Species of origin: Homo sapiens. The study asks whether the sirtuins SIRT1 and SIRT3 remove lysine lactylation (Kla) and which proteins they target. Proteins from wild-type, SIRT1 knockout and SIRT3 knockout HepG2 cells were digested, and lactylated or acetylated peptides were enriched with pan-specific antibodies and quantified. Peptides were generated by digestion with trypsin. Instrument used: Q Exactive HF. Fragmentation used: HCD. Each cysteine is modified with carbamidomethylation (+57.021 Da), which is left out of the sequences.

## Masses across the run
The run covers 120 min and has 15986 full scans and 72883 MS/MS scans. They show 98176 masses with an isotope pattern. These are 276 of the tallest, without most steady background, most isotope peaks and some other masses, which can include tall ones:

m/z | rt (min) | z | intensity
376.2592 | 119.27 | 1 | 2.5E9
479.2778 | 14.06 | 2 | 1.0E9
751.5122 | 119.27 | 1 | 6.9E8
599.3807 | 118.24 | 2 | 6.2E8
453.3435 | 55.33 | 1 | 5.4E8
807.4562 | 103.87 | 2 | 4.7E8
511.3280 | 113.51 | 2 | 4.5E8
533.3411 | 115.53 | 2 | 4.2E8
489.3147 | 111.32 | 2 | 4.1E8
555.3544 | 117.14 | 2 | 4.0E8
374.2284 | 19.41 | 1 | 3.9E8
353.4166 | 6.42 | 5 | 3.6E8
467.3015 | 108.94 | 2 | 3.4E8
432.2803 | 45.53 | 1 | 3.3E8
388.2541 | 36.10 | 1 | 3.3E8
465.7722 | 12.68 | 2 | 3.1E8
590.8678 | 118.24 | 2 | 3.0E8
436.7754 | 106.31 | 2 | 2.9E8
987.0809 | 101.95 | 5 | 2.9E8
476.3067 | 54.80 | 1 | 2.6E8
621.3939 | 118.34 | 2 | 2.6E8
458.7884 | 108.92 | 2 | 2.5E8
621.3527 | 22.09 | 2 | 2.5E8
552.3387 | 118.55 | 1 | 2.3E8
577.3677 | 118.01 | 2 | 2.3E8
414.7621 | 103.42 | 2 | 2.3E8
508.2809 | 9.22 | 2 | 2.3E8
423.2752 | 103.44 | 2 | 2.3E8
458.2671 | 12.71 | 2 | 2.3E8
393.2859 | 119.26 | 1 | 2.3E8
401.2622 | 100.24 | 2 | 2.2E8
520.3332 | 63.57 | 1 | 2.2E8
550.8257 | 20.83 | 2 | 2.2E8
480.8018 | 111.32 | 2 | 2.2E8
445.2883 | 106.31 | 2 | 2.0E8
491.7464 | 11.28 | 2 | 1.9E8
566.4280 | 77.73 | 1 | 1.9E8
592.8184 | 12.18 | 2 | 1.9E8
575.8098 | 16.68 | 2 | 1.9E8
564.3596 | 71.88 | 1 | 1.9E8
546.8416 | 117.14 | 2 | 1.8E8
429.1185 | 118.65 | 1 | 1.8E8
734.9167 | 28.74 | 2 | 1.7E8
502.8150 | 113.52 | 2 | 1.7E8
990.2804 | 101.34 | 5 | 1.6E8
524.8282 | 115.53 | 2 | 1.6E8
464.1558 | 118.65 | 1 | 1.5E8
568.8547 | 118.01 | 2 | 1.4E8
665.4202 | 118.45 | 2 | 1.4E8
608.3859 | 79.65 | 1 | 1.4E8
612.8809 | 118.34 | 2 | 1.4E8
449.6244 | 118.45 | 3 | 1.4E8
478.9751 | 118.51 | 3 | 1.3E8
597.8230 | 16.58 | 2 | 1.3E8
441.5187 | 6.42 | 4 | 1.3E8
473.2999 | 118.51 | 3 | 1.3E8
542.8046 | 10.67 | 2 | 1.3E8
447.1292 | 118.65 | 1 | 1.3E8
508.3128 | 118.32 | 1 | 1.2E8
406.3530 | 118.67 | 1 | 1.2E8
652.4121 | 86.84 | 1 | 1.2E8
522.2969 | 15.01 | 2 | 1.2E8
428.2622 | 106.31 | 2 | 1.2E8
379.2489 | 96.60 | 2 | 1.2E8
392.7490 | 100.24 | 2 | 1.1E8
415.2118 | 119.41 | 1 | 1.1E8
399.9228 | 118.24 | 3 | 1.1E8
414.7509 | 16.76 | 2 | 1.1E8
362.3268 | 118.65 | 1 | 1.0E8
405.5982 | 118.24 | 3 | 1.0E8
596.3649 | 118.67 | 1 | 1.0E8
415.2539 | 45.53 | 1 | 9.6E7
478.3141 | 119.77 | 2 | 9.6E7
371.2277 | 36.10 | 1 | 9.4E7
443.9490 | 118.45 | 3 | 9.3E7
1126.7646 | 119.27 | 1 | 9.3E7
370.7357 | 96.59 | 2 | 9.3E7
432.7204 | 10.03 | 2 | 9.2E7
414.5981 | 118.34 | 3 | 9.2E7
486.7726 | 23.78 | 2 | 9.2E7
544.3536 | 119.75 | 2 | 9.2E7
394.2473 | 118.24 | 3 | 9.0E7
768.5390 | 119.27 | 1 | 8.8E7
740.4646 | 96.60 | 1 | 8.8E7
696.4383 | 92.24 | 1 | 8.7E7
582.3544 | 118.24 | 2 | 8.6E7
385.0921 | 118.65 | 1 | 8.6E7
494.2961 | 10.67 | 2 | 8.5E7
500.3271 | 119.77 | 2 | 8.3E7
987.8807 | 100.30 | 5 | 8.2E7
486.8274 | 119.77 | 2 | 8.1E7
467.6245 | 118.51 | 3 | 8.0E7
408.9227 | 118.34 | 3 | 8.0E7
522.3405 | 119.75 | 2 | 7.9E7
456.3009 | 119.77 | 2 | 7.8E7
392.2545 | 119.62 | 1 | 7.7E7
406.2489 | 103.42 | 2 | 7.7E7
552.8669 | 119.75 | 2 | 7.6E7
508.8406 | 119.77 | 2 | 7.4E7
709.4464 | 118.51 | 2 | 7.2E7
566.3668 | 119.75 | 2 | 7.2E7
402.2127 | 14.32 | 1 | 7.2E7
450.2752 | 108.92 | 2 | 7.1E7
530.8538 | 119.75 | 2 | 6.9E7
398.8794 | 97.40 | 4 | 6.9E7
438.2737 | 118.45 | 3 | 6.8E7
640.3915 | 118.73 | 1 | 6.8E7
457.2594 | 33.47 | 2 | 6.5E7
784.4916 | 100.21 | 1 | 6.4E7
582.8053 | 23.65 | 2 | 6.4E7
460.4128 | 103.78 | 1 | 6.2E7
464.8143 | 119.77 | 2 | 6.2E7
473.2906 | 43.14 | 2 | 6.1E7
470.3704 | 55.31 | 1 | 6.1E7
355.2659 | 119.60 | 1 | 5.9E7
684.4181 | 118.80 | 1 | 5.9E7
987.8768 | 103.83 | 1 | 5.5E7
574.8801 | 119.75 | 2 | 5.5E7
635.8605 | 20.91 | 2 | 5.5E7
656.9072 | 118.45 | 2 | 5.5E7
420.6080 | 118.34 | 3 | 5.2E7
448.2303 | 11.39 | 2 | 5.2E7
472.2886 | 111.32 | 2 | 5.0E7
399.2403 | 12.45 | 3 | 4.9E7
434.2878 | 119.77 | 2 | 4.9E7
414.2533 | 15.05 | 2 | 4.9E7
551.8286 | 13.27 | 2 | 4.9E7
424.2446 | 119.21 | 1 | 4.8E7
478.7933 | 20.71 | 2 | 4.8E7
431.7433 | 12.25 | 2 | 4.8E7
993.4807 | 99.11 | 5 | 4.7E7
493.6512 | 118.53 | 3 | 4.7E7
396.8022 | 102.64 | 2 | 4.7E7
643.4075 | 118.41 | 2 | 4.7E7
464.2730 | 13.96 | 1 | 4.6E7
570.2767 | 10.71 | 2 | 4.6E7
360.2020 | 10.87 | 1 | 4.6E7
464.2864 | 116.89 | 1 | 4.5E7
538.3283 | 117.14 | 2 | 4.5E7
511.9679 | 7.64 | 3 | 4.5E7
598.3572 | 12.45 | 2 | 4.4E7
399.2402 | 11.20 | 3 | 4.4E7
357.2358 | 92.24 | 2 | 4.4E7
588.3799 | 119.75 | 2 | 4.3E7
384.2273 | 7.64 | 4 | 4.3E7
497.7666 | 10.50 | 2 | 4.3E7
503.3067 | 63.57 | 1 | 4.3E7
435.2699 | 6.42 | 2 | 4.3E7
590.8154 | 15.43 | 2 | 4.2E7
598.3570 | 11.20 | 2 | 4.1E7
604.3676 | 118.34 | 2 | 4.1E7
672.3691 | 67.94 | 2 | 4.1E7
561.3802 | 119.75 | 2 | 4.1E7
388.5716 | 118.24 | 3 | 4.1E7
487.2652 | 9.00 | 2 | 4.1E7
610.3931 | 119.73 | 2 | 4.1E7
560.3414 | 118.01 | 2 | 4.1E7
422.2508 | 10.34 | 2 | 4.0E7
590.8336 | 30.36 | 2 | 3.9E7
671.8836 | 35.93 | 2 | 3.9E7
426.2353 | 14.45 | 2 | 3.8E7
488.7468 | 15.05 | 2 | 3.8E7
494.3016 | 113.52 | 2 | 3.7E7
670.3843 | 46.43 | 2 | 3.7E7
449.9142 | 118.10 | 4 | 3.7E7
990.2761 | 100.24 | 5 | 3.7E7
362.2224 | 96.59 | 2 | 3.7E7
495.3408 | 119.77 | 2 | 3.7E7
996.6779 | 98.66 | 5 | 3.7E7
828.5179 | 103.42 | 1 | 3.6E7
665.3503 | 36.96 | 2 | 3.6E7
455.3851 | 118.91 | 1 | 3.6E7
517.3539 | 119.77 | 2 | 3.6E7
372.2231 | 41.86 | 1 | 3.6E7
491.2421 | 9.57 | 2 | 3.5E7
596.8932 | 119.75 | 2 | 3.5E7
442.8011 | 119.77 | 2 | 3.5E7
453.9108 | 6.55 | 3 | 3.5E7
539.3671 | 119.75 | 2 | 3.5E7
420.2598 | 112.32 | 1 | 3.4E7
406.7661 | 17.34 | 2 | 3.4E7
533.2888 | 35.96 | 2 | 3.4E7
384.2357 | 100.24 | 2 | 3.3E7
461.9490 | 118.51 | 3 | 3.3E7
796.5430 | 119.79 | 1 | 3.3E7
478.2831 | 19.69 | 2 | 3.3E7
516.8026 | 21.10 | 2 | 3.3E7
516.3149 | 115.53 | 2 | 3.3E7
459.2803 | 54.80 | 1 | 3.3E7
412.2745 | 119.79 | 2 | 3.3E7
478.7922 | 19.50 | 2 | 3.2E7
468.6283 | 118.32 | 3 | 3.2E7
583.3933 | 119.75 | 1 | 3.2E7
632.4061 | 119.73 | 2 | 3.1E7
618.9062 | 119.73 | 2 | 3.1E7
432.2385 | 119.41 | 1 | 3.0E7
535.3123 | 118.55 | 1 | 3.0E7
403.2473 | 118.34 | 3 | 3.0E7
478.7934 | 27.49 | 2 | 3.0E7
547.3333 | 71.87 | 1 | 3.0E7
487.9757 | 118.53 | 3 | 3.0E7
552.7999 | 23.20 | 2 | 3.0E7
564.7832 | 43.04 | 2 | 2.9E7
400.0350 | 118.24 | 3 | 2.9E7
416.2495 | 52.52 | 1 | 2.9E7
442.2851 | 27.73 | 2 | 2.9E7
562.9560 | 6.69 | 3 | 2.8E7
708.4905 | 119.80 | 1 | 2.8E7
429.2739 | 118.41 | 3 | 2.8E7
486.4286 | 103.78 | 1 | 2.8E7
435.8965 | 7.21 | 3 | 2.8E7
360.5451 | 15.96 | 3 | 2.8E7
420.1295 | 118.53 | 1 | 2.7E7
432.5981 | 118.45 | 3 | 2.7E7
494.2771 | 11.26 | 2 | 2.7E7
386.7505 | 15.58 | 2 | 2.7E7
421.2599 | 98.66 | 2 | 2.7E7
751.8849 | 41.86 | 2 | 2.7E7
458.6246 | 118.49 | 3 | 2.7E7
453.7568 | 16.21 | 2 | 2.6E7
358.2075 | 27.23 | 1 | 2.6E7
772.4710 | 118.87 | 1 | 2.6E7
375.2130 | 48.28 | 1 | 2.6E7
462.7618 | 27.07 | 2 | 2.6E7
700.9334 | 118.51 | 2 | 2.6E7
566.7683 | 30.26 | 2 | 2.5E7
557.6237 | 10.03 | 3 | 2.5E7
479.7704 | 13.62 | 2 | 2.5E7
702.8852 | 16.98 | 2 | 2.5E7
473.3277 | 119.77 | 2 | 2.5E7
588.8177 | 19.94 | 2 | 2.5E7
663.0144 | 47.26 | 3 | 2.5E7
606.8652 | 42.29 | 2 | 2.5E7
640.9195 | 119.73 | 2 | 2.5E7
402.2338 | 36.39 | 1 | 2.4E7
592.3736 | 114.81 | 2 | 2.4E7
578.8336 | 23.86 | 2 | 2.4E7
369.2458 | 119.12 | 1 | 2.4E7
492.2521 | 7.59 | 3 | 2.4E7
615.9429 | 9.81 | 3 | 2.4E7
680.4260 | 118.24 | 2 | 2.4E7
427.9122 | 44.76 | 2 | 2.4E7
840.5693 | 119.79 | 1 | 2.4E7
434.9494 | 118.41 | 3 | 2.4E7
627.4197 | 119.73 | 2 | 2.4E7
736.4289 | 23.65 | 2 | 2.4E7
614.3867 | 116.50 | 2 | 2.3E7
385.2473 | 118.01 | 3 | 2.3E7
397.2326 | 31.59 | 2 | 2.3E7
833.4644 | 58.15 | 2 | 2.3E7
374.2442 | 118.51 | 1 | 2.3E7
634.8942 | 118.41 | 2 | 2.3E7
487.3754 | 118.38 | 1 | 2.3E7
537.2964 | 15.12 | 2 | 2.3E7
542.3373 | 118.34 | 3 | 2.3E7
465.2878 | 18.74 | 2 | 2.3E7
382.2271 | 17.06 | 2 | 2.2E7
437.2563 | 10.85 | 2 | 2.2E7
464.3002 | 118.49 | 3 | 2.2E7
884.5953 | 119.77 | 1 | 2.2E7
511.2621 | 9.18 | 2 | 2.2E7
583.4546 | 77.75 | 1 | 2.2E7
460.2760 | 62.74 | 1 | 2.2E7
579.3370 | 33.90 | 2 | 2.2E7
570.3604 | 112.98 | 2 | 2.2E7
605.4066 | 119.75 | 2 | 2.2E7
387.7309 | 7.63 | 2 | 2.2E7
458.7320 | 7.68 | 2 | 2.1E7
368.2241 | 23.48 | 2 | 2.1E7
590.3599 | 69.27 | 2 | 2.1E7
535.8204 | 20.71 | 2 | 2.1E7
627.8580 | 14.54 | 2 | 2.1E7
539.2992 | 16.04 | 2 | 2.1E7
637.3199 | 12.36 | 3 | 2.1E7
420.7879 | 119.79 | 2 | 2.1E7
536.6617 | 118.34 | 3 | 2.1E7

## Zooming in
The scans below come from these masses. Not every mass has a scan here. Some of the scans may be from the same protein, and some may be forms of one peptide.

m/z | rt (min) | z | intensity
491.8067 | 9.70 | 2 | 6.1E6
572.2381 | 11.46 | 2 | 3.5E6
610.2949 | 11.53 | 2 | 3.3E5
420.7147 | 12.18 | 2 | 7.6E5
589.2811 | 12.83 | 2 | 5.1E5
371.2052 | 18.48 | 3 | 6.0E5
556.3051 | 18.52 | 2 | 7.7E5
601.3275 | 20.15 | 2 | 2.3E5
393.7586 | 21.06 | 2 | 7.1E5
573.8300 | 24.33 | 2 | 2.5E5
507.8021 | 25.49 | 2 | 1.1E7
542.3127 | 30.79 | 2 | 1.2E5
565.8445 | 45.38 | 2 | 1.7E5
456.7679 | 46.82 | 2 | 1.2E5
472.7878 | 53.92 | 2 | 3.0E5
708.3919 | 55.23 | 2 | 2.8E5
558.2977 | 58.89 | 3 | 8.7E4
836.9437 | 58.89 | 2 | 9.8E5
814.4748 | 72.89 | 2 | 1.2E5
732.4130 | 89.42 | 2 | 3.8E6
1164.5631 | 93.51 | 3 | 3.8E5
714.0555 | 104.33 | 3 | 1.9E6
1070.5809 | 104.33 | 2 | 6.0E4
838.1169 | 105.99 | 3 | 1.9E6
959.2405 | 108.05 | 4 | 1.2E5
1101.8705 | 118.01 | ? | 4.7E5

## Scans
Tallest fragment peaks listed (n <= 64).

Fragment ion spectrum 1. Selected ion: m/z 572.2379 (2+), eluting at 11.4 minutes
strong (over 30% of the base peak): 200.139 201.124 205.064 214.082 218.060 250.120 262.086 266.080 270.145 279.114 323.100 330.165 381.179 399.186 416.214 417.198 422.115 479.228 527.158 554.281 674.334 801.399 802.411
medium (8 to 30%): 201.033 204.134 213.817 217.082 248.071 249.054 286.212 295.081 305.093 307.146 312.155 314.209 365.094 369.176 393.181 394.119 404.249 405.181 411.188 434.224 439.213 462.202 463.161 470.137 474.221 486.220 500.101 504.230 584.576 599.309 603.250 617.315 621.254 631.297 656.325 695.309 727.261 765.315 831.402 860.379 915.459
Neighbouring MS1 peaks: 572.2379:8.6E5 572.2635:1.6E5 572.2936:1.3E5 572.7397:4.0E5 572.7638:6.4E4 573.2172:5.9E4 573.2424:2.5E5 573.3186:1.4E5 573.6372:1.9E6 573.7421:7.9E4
Ion assignments:
b2: 201.124
y2-H2O: 248.071
int. GM[+15.9949]G: 262.086
y2: 266.080
b3-H2O: 270.145
y3-H2O: 305.093
y3: 323.100
int. M[+15.9949]GC: 365.094
b4-H2O: 399.186
int. K[+72.0211]GM[+15.9949]: 405.181
b7^2: 411.188
b4: 417.198
int. GM[+15.9949]GC: 422.115
int. K[+72.0211]GM[+15.9949]G: 462.202
y5-CH4SO: 463.161
y4: 470.137
int. SEK[+72.0211]G: 474.221
int. SSEK[+72.0211]: 504.230
y5: 527.158
b5-H2O: 599.309
b5: 617.315
b6-H2O: 656.325
b6: 674.334
b8-H2O: 860.379
Possible sequences:
  LSSEK[+72.0211]GM[+15.9949]GCS: 90%
From: Poly(rC)-binding protein 1 (PCBP1, Q15365)

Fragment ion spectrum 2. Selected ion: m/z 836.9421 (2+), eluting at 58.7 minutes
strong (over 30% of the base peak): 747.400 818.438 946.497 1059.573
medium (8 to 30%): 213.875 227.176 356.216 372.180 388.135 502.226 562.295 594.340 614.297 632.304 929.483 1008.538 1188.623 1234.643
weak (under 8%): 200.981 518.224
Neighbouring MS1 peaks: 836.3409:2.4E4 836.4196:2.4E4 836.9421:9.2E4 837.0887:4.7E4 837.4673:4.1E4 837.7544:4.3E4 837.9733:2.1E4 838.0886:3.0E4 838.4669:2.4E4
Ion assignments:
b2: 227.176
b3: 356.216
int. LEE: 372.180
int. EEE: 388.135
b5: 614.297
y6: 747.400
y7: 818.438
y8: 946.497
y9: 1059.573
y10: 1188.623
Possible sequences:
  LLEEEIQAPTSSK[+72.0211]R: 90%
From: RNA polymerase II-associated factor 1 homolog (PAF1, Q8N7H5)

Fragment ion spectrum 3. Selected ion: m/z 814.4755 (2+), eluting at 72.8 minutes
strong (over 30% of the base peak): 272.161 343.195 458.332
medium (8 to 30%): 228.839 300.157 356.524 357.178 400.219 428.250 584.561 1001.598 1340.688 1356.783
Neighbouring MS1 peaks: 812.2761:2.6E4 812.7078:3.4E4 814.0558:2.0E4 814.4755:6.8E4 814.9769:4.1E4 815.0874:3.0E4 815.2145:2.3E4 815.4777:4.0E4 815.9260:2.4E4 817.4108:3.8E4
Ion assignments:
b2: 272.161
b3: 343.195
b4: 400.219
int. K[+72.0211]AGV: 428.250
y4: 458.332
y10: 1001.598
y14: 1356.783
Possible sequences:
  AK[+72.0211]AGVQSGTNALLVVK: 40%
  something unlisted: 60%
From: RNA polymerase II-associated factor 1 homolog (PAF1, Q8N7H5), if the peptide is right

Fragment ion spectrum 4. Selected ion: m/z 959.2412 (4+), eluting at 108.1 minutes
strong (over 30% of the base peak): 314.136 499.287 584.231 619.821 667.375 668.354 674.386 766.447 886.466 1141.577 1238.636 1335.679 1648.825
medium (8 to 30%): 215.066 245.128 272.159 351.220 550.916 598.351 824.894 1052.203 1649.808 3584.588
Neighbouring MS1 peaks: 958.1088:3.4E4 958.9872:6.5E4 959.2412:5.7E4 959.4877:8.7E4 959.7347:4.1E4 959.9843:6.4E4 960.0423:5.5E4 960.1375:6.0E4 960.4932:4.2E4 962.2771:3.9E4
Ion assignments:
int. PF: 245.128
b2: 272.159
int. SPE: 314.136
b4: 499.287
b5: 598.351
y12^2: 619.821
b6-H2O: 667.375
y13^2: 668.354
y6: 674.386
b7-H2O: 766.447
y8: 886.466
y11: 1141.577
y12: 1238.636
y13: 1335.679
y16: 1648.825
b32-NH3^2: 1649.808
Possible sequences:
  AK[+72.0211]QVVSVVQDEEVGLPFEASPESPPPASPDGVTEIR at M+1: 40%
  something unlisted: 60%
From: Protein Niban 2 (NIBAN2, Q96TA1), if the peptide is right

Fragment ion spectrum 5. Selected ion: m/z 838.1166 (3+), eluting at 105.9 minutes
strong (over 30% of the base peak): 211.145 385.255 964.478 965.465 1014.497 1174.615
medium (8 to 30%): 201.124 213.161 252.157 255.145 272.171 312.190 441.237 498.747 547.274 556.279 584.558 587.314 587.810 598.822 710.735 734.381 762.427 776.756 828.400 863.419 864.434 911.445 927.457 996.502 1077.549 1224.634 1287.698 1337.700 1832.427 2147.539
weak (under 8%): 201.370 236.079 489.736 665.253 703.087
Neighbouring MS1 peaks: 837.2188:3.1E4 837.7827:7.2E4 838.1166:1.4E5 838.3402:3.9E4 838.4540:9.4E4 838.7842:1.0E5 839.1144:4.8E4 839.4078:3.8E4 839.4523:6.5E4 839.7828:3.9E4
Ion assignments:
b2: 201.124
int. PI: 211.145
y2-NH3: 255.145
y2: 272.171
int. PIT: 312.190
y3: 385.255
int. PITE: 441.237
b9-H2O^2: 498.747
b10-H2O^2: 547.274
b10^2: 556.279
y5: 587.314
y10^2: 587.810
y6: 734.381
y7: 863.419
b8: 927.457
y8: 964.478
b9-H2O: 996.502
b9: 1014.497
y9: 1077.549
y10: 1174.615
b11: 1224.634
y11: 1287.698
b12: 1337.700
Possible sequences:
  VTGNFK[+72.0211]HASPILPITEFSDIPR at M+1: 90%
From: Lamina-associated polypeptide 2, isoforms beta/gamma (TMPO, P42167)

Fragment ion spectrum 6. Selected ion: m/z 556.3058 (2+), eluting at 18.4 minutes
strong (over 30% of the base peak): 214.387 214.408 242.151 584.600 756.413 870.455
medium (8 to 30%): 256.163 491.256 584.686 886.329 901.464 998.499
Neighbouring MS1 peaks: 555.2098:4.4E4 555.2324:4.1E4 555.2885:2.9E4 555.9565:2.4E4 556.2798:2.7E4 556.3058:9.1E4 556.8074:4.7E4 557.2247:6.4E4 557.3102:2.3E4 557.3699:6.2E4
Ion assignments:
b2: 242.151
y7-NH3^2: 491.256
y5: 756.413
y6: 870.455
y7: 998.499
Possible sequences:
  IQNPK[+72.0211]FHR: 35%
  something unlisted: 65%
From: Zinc finger C3H1 domain-containing protein (ZFC3H1, O60293), if the peptide is right

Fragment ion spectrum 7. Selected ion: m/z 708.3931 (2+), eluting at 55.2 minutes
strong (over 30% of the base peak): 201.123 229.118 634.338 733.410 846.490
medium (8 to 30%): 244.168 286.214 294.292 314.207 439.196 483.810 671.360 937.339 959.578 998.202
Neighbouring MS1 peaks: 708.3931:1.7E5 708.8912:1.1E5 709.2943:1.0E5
Ion assignments:
a2: 201.123
b2: 229.118
b4-H2O: 439.196
y5: 634.338
y6: 733.410
y7: 846.490
y8: 959.578
Possible sequences:
  VENNLIVDK[+72.0211]ATK: 40%
  something unlisted: 60%
From: Cyclin-dependent kinase 13 (CDK13, Q14004), if the peptide is right

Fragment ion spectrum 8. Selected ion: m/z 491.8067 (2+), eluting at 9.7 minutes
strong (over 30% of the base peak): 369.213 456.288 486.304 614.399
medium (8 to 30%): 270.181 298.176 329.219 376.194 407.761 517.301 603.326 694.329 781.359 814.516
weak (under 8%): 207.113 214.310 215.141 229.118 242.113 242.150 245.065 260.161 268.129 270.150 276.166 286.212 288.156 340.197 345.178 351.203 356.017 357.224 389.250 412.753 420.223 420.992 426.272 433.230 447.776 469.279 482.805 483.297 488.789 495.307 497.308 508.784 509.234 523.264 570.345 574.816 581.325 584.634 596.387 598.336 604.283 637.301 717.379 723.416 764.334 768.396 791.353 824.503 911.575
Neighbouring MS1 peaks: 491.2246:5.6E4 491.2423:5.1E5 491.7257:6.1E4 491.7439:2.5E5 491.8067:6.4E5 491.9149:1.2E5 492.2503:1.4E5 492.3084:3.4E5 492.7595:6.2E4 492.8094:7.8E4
Ion assignments:
int. LT: 215.141
int. PK[+72.0211]-CO: 270.181
y2: 276.166
int. PK[+72.0211]: 298.176
int. K[+72.0211]K: 329.219
b3-H2O: 351.203
b3: 369.213
y3: 389.250
y6^2: 407.761
int. PK[+72.0211]K: 426.272
y7-NH3^2: 447.776
y7^2: 456.288
y4-NH3: 469.279
precursor-H2O^2: 482.805
precursor-NH3^2: 483.297
y4: 486.304
b4: 497.308
y5-H2O: 596.387
y5: 614.399
y6: 814.516
y7: 911.575
Possible sequences:
  APK[+72.0211]KPLTR: 75%
  something unlisted: 25%
From: Lamina-associated polypeptide 2, isoforms beta/gamma (TMPO, P42167), if the peptide is right

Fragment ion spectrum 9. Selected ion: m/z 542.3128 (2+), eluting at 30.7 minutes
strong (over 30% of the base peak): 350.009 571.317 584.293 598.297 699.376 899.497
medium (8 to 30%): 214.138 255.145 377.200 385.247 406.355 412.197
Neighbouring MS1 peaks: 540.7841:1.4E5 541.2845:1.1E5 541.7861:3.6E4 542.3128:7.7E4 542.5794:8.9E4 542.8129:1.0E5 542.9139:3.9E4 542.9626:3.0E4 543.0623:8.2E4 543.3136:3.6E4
Ion assignments:
y2-NH3: 255.145
b3: 385.247
y5: 571.317
b6: 699.376
y7: 899.497
Possible sequences:
  LAK[+72.0211]QGELPR: 90%
From: Ribosome biogenesis protein NOP53 (NOP53, Q9NZM5)

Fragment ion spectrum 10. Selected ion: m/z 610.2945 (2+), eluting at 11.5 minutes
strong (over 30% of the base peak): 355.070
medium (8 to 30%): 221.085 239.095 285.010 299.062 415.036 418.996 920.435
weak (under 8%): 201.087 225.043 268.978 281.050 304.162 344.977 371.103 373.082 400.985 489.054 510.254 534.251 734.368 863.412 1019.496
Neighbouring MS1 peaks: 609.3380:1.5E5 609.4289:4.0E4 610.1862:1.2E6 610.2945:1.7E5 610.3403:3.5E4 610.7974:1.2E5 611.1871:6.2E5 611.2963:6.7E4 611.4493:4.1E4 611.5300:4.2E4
Ion assignments:
b2: 201.087
y2: 304.162
y8^2: 510.254
y4: 534.251
y5: 734.368
y6: 863.412
y7: 920.435
y8: 1019.496
Possible sequences:
  AEVGEK[+72.0211]TEER: 40%
  something unlisted: 60%
From: Lamina-associated polypeptide 2, isoforms beta/gamma (TMPO, P42167), if the peptide is right

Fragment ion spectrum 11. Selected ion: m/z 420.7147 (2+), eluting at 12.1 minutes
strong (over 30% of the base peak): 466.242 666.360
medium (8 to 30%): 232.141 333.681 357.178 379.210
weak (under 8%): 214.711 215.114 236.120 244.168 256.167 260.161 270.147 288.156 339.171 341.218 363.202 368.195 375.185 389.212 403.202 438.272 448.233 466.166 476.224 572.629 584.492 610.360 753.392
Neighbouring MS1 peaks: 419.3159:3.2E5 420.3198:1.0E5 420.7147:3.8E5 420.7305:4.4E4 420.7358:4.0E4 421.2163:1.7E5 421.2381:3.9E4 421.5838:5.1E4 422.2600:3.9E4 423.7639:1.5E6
Ion assignments:
y2-NH3: 215.114
y2: 232.141
int. SK[+72.0211]-CO: 260.161
int. SK[+72.0211]-H2O: 270.147
int. SK[+72.0211]: 288.156
y5^2: 333.681
b3-H2O: 357.178
y6-H2O^2: 368.195
b3: 375.185
y3: 379.210
y4-H2O: 448.233
y4: 466.242
y5: 666.360
y6: 753.392
Possible sequences:
  SSK[+72.0211]SFGR: 90%
From: Zinc finger C3H1 domain-containing protein (ZFC3H1, O60293)

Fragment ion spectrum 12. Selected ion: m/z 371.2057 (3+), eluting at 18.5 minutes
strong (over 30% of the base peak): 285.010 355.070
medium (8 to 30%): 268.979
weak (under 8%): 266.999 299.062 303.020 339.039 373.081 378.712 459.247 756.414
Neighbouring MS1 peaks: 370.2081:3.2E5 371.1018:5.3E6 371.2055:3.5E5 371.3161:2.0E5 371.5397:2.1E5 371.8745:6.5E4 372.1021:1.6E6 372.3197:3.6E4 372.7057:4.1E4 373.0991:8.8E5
Ion assignments: none made
Possible sequences: no reliable match

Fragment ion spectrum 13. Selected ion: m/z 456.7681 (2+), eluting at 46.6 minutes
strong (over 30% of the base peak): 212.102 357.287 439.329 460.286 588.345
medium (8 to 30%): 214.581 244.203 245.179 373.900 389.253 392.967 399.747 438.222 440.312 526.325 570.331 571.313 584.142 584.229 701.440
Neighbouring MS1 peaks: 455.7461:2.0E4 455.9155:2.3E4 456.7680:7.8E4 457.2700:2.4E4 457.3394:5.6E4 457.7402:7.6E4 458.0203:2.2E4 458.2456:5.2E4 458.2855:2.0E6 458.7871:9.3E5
Ion assignments:
b3: 212.102
y3: 389.253
y7^2: 399.747
y4: 460.286
y5-H2O: 570.331
y5-NH3: 571.313
y5: 588.345
y6: 701.440
Possible sequences:
  GGPLQALTR: 99%
From: Lamina-associated polypeptide 2, isoforms beta/gamma (TMPO, P42167)

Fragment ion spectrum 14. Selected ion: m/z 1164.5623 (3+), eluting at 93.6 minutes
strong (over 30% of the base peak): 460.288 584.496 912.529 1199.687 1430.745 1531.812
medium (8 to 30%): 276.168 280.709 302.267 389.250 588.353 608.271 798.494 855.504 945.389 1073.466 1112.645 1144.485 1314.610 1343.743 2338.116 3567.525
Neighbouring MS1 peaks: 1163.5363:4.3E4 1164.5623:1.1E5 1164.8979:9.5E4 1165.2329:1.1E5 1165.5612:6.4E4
Compared with scan 13, the neutral mass is about 2579.14 Da heavier. Shared peaks include scan 13's y3, y4 and y5.
Ion assignments:
y2: 276.168
y3: 389.250
y4: 460.288
y5: 588.353
b5: 608.271
y7: 798.494
y8: 855.504
y9: 912.529
b8: 945.389
b9: 1073.466
y10: 1112.645
b10: 1144.485
y11: 1199.687
b12: 1314.610
y13: 1343.743
y14: 1430.745
y15: 1531.812
Possible sequences:
  VEHNQSYSQAGITETEWTSGSSK[+72.0211]GGPLQALTR: 75%
  something unlisted: 25%
From: Lamina-associated polypeptide 2, isoforms beta/gamma (TMPO, P42167), if the peptide is right

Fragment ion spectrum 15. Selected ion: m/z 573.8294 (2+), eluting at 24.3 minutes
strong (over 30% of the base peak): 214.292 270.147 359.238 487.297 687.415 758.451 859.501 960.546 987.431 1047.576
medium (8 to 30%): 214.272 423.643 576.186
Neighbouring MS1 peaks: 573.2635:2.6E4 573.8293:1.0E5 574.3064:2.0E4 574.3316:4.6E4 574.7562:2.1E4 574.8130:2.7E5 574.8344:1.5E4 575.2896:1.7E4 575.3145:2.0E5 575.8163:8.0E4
Ion assignments:
b3-H2O: 270.147
y3: 359.238
y4: 487.297
y5: 687.415
y6: 758.451
y7: 859.501
y8: 960.546
y9: 1047.576
Possible sequences:
  VSTTAK[+72.0211]QALR: 90%
From: Zinc finger C3H1 domain-containing protein (ZFC3H1, O60293)

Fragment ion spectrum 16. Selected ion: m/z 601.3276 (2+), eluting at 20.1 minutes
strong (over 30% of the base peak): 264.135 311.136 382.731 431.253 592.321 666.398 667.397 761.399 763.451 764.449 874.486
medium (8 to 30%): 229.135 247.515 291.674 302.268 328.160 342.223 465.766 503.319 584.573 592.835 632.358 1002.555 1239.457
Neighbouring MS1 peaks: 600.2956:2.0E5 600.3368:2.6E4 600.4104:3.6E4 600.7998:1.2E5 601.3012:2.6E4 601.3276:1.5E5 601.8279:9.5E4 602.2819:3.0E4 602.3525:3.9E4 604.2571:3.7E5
Ion assignments:
b3-NH3: 311.136
b3: 328.160
y4: 503.319
precursor-H2O^2: 592.321
y5: 632.358
y6: 761.399
y7: 874.486
y8: 1002.555
Possible sequences:
  QAQLEEGK[+72.0211]VK: 80%
  QAQLEEGKVK[+72.0211]: 5%
The fragments leave the site open.
From: Pre-mRNA-splicing factor ISY1 homolog (ISY1, Q9ULR0)

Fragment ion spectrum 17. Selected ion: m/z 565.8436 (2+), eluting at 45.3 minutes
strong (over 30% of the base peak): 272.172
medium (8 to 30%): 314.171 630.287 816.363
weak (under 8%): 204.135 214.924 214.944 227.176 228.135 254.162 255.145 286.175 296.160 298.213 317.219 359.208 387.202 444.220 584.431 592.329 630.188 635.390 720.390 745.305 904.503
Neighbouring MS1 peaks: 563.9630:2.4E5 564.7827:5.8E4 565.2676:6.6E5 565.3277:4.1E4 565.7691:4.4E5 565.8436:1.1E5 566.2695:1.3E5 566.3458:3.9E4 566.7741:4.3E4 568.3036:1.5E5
Ion assignments:
b2: 227.176
b3: 298.213
y5: 592.329
y6: 720.390
y8: 904.503
Possible sequences:
  LLALQSASK[+72.0211]K: 25%
  LLALQSASKK[+72.0211]: 10%
  something unlisted: 65%
The fragments leave the site open.
From: Zinc finger C3H1 domain-containing protein (ZFC3H1, O60293), if the peptide is right

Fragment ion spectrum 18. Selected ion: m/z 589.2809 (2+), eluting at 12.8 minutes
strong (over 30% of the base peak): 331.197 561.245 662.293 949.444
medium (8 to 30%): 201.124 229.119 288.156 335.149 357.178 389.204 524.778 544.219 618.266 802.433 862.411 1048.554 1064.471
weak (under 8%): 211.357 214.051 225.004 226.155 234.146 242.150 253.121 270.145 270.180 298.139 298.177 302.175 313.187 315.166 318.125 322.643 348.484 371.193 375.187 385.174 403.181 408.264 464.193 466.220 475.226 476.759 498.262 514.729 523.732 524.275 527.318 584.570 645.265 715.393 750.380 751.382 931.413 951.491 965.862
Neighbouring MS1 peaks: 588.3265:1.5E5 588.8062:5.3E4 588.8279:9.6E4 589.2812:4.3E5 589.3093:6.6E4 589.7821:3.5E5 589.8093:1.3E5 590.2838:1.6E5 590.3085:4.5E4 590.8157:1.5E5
Ion assignments:
a2: 201.124
b2: 229.119
a3: 288.156
b3-H2O: 298.139
y2-NH3: 318.125
y5-H2O^2: 322.643
y2: 335.149
int. SK[+72.0211]T-H2O: 371.193
int. DSK[+72.0211]-H2O: 385.174
int. SK[+72.0211]T: 389.204
int. DSK[+72.0211]: 403.181
y3: 464.193
y7-H2O^2: 466.220
y7^2: 475.226
b4-H2O: 498.262
y8-H2O^2: 523.732
y4-NH3: 544.219
y4: 561.245
y5-NH3: 645.265
y5: 662.293
y6: 862.411
y7: 949.444
y8: 1064.471
Possible sequences:
  IDSK[+72.0211]TPECR: 90%
From: Vacuolar protein sorting-associated protein VTA1 homolog (VTA1, Q9NP79)

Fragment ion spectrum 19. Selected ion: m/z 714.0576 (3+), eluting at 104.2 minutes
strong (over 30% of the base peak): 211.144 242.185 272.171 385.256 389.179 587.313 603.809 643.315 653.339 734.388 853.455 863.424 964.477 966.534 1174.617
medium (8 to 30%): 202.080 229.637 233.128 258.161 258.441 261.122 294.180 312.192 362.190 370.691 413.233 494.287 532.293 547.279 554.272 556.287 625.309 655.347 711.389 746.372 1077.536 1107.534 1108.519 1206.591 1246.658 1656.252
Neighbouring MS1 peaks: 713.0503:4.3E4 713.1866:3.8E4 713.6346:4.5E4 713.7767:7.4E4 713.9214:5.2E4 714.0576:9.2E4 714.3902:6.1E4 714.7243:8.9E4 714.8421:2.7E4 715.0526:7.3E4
Ion assignments:
int. PI: 211.144
y2: 272.171
int. PIT-H2O: 294.180
int. PIT: 312.192
b6^2: 370.691
y3: 385.256
b9^2: 532.293
b4: 556.287
y5: 587.313
b5-H2O: 625.309
b5: 643.315
y6: 734.388
b7: 853.455
y7: 863.424
y8: 964.477
b8: 966.534
y9: 1077.536
y10: 1174.617
Possible sequences:
  FK[+72.0211]HASPILPITEFSDIPR: 90%
From: Lamina-associated polypeptide 2, isoforms beta/gamma (TMPO, P42167)

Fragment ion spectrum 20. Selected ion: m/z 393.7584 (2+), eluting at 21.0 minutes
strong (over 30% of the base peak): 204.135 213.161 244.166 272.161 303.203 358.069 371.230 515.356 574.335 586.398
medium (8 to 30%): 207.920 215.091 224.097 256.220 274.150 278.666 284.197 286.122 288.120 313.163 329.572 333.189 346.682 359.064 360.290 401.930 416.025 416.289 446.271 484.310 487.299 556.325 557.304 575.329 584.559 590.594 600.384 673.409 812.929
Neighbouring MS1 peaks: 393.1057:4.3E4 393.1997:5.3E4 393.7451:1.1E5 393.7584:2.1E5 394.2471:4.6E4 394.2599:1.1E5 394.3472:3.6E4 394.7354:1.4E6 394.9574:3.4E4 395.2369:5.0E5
Ion assignments:
y2: 204.135
int. VI: 213.161
a2: 244.166
b2: 272.161
int. AVI: 284.197
y3: 303.203
b3: 371.230
y4: 416.289
b4: 484.310
y5: 515.356
y6: 586.398
Possible sequences:
  K[+72.0211]AVIVGK: 90%
From: Cyclin-dependent kinase 13 (CDK13, Q14004)

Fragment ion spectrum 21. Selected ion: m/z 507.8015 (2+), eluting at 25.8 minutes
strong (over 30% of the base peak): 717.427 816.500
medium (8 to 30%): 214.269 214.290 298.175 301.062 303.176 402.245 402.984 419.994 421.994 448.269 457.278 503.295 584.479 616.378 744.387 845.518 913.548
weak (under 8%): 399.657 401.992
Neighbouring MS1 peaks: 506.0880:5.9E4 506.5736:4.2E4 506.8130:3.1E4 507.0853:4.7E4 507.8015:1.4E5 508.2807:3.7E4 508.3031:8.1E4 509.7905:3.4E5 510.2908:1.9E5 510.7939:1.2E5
Ion assignments:
b3: 298.175
y2: 303.176
y7-H2O^2: 448.269
y7^2: 457.278
y3: 503.295
y4: 616.378
y5: 717.427
y6: 816.500
y7: 913.548
Possible sequences:
  TPVTLK[+72.0211]QR: 75%
  something unlisted: 25%
From: Lamina-associated polypeptide 2, isoforms beta/gamma (TMPO, P42167), if the peptide is right

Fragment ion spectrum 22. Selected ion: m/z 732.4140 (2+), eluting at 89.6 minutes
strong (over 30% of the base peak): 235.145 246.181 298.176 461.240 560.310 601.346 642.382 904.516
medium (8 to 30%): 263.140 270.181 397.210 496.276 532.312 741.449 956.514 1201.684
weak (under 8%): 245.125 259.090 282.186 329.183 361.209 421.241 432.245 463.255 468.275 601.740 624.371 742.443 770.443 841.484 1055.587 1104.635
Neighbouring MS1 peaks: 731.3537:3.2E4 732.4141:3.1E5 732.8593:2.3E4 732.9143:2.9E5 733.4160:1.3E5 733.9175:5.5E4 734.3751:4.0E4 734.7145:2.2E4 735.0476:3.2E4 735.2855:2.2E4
Ion assignments:
a2: 235.145
y2: 246.181
b2: 263.140
int. PK[+72.0211]-CO: 270.181
int. PK[+72.0211]: 298.176
y3: 361.209
int. PLAD: 397.210
y4: 432.245
int. PK[+72.0211]Y: 461.240
int. K[+72.0211]YV: 463.255
int. PLADV: 496.276
a4: 532.312
b4: 560.310
y10^2: 601.346
y6-H2O: 624.371
y6: 642.382
y7: 741.449
int. PK[+72.0211]YVPL: 770.443
y8: 904.516
y9: 1104.635
y10: 1201.684
Possible sequences:
  YVPK[+72.0211]YVPLADVK: 75%
  something unlisted: 25%
From: Lamina-associated polypeptide 2, isoforms beta/gamma (TMPO, P42167), if the peptide is right

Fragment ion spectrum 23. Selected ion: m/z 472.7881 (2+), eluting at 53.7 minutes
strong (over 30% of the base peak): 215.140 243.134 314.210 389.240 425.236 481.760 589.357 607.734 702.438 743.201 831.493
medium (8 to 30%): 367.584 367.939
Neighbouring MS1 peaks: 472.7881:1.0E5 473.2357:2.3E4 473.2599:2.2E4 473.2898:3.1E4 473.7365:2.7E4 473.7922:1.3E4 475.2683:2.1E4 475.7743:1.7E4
Ion assignments:
a2: 215.140
b2: 243.134
int. LK[+72.0211]: 314.210
y3: 389.240
y4: 589.357
y5: 702.438
Possible sequences:
  IELK[+72.0211]LEK: 75%
  something unlisted: 25%
From: Lamina-associated polypeptide 2, isoforms beta/gamma (TMPO, P42167) (or a close relative), if the peptide is right

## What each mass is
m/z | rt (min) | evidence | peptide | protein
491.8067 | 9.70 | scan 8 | APK[+72.0211]KPLTR (uncertain) | TMPO, if the peptide is right
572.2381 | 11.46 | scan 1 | LSSEK[+72.0211]GM[+15.9949]GCS | PCBP1
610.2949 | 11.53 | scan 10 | AEVGEK[+72.0211]TEER (only a guess) | TMPO, if the peptide is right
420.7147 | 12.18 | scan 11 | SSK[+72.0211]SFGR | ZFC3H1
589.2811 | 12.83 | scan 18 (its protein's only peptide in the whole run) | IDSK[+72.0211]TPECR | VTA1 (rests on one peptide)
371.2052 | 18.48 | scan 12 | unassigned | -
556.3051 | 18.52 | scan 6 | IQNPK[+72.0211]FHR (only a guess) | ZFC3H1, if the peptide is right
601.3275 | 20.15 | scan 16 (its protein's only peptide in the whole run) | QAQLEEGK[+72.0211]VK (site uncertain) | ISY1 (rests on one peptide)
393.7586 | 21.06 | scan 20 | K[+72.0211]AVIVGK | CDK13
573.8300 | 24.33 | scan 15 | VSTTAK[+72.0211]QALR | ZFC3H1
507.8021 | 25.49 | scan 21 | TPVTLK[+72.0211]QR (uncertain) | TMPO, if the peptide is right
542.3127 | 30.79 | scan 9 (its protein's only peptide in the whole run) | LAK[+72.0211]QGELPR | NOP53 (rests on one peptide)
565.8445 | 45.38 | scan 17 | LLALQSASK[+72.0211]K (only a guess) | ZFC3H1, if the peptide is right
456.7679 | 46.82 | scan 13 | GGPLQALTR | TMPO
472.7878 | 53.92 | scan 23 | IELK[+72.0211]LEK (uncertain) | TMPO (or a close relative), if the peptide is right
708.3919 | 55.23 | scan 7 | VENNLIVDK[+72.0211]ATK (only a guess) | CDK13, if the peptide is right
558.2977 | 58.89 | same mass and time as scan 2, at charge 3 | LLEEEIQAPTSSK[+72.0211]R | PAF1
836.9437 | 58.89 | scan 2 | LLEEEIQAPTSSK[+72.0211]R | PAF1
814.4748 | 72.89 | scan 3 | AK[+72.0211]AGVQSGTNALLVVK (only a guess) | PAF1, if the peptide is right
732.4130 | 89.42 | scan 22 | YVPK[+72.0211]YVPLADVK (uncertain) | TMPO, if the peptide is right
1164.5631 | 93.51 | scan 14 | VEHNQSYSQAGITETEWTSGSSK[+72.0211]GGPLQALTR (uncertain) | TMPO, if the peptide is right
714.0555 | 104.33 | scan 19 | FK[+72.0211]HASPILPITEFSDIPR | TMPO
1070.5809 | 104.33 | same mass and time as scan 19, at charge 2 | FK[+72.0211]HASPILPITEFSDIPR | TMPO
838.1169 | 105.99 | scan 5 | VTGNFK[+72.0211]HASPILPITEFSDIPR at M+1 | TMPO
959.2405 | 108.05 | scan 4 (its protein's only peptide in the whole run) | AK[+72.0211]QVVSVVQDEEVGLPFEASPESPPPASPDGVTEIR at M+1 (only a guess) | NIBAN2, if the peptide is right (rests on one peptide)
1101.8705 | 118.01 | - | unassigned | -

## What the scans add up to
- Scans 5, 13 and 19: 3 peptides of Lamina-associated polypeptide 2, isoforms beta/gamma (TMPO, P42167). These scans cover residues 240-248 and 298-319 of its 454 residues. Scans 8, 10, 14, 21, 22 and 23 may belong here too.
- Scans 11 and 15: 2 peptides of Zinc finger C3H1 domain-containing protein (ZFC3H1, O60293). These scans cover residues 199-205 and 423-432 of its 1989 residues. Scans 6 and 17 may belong here too.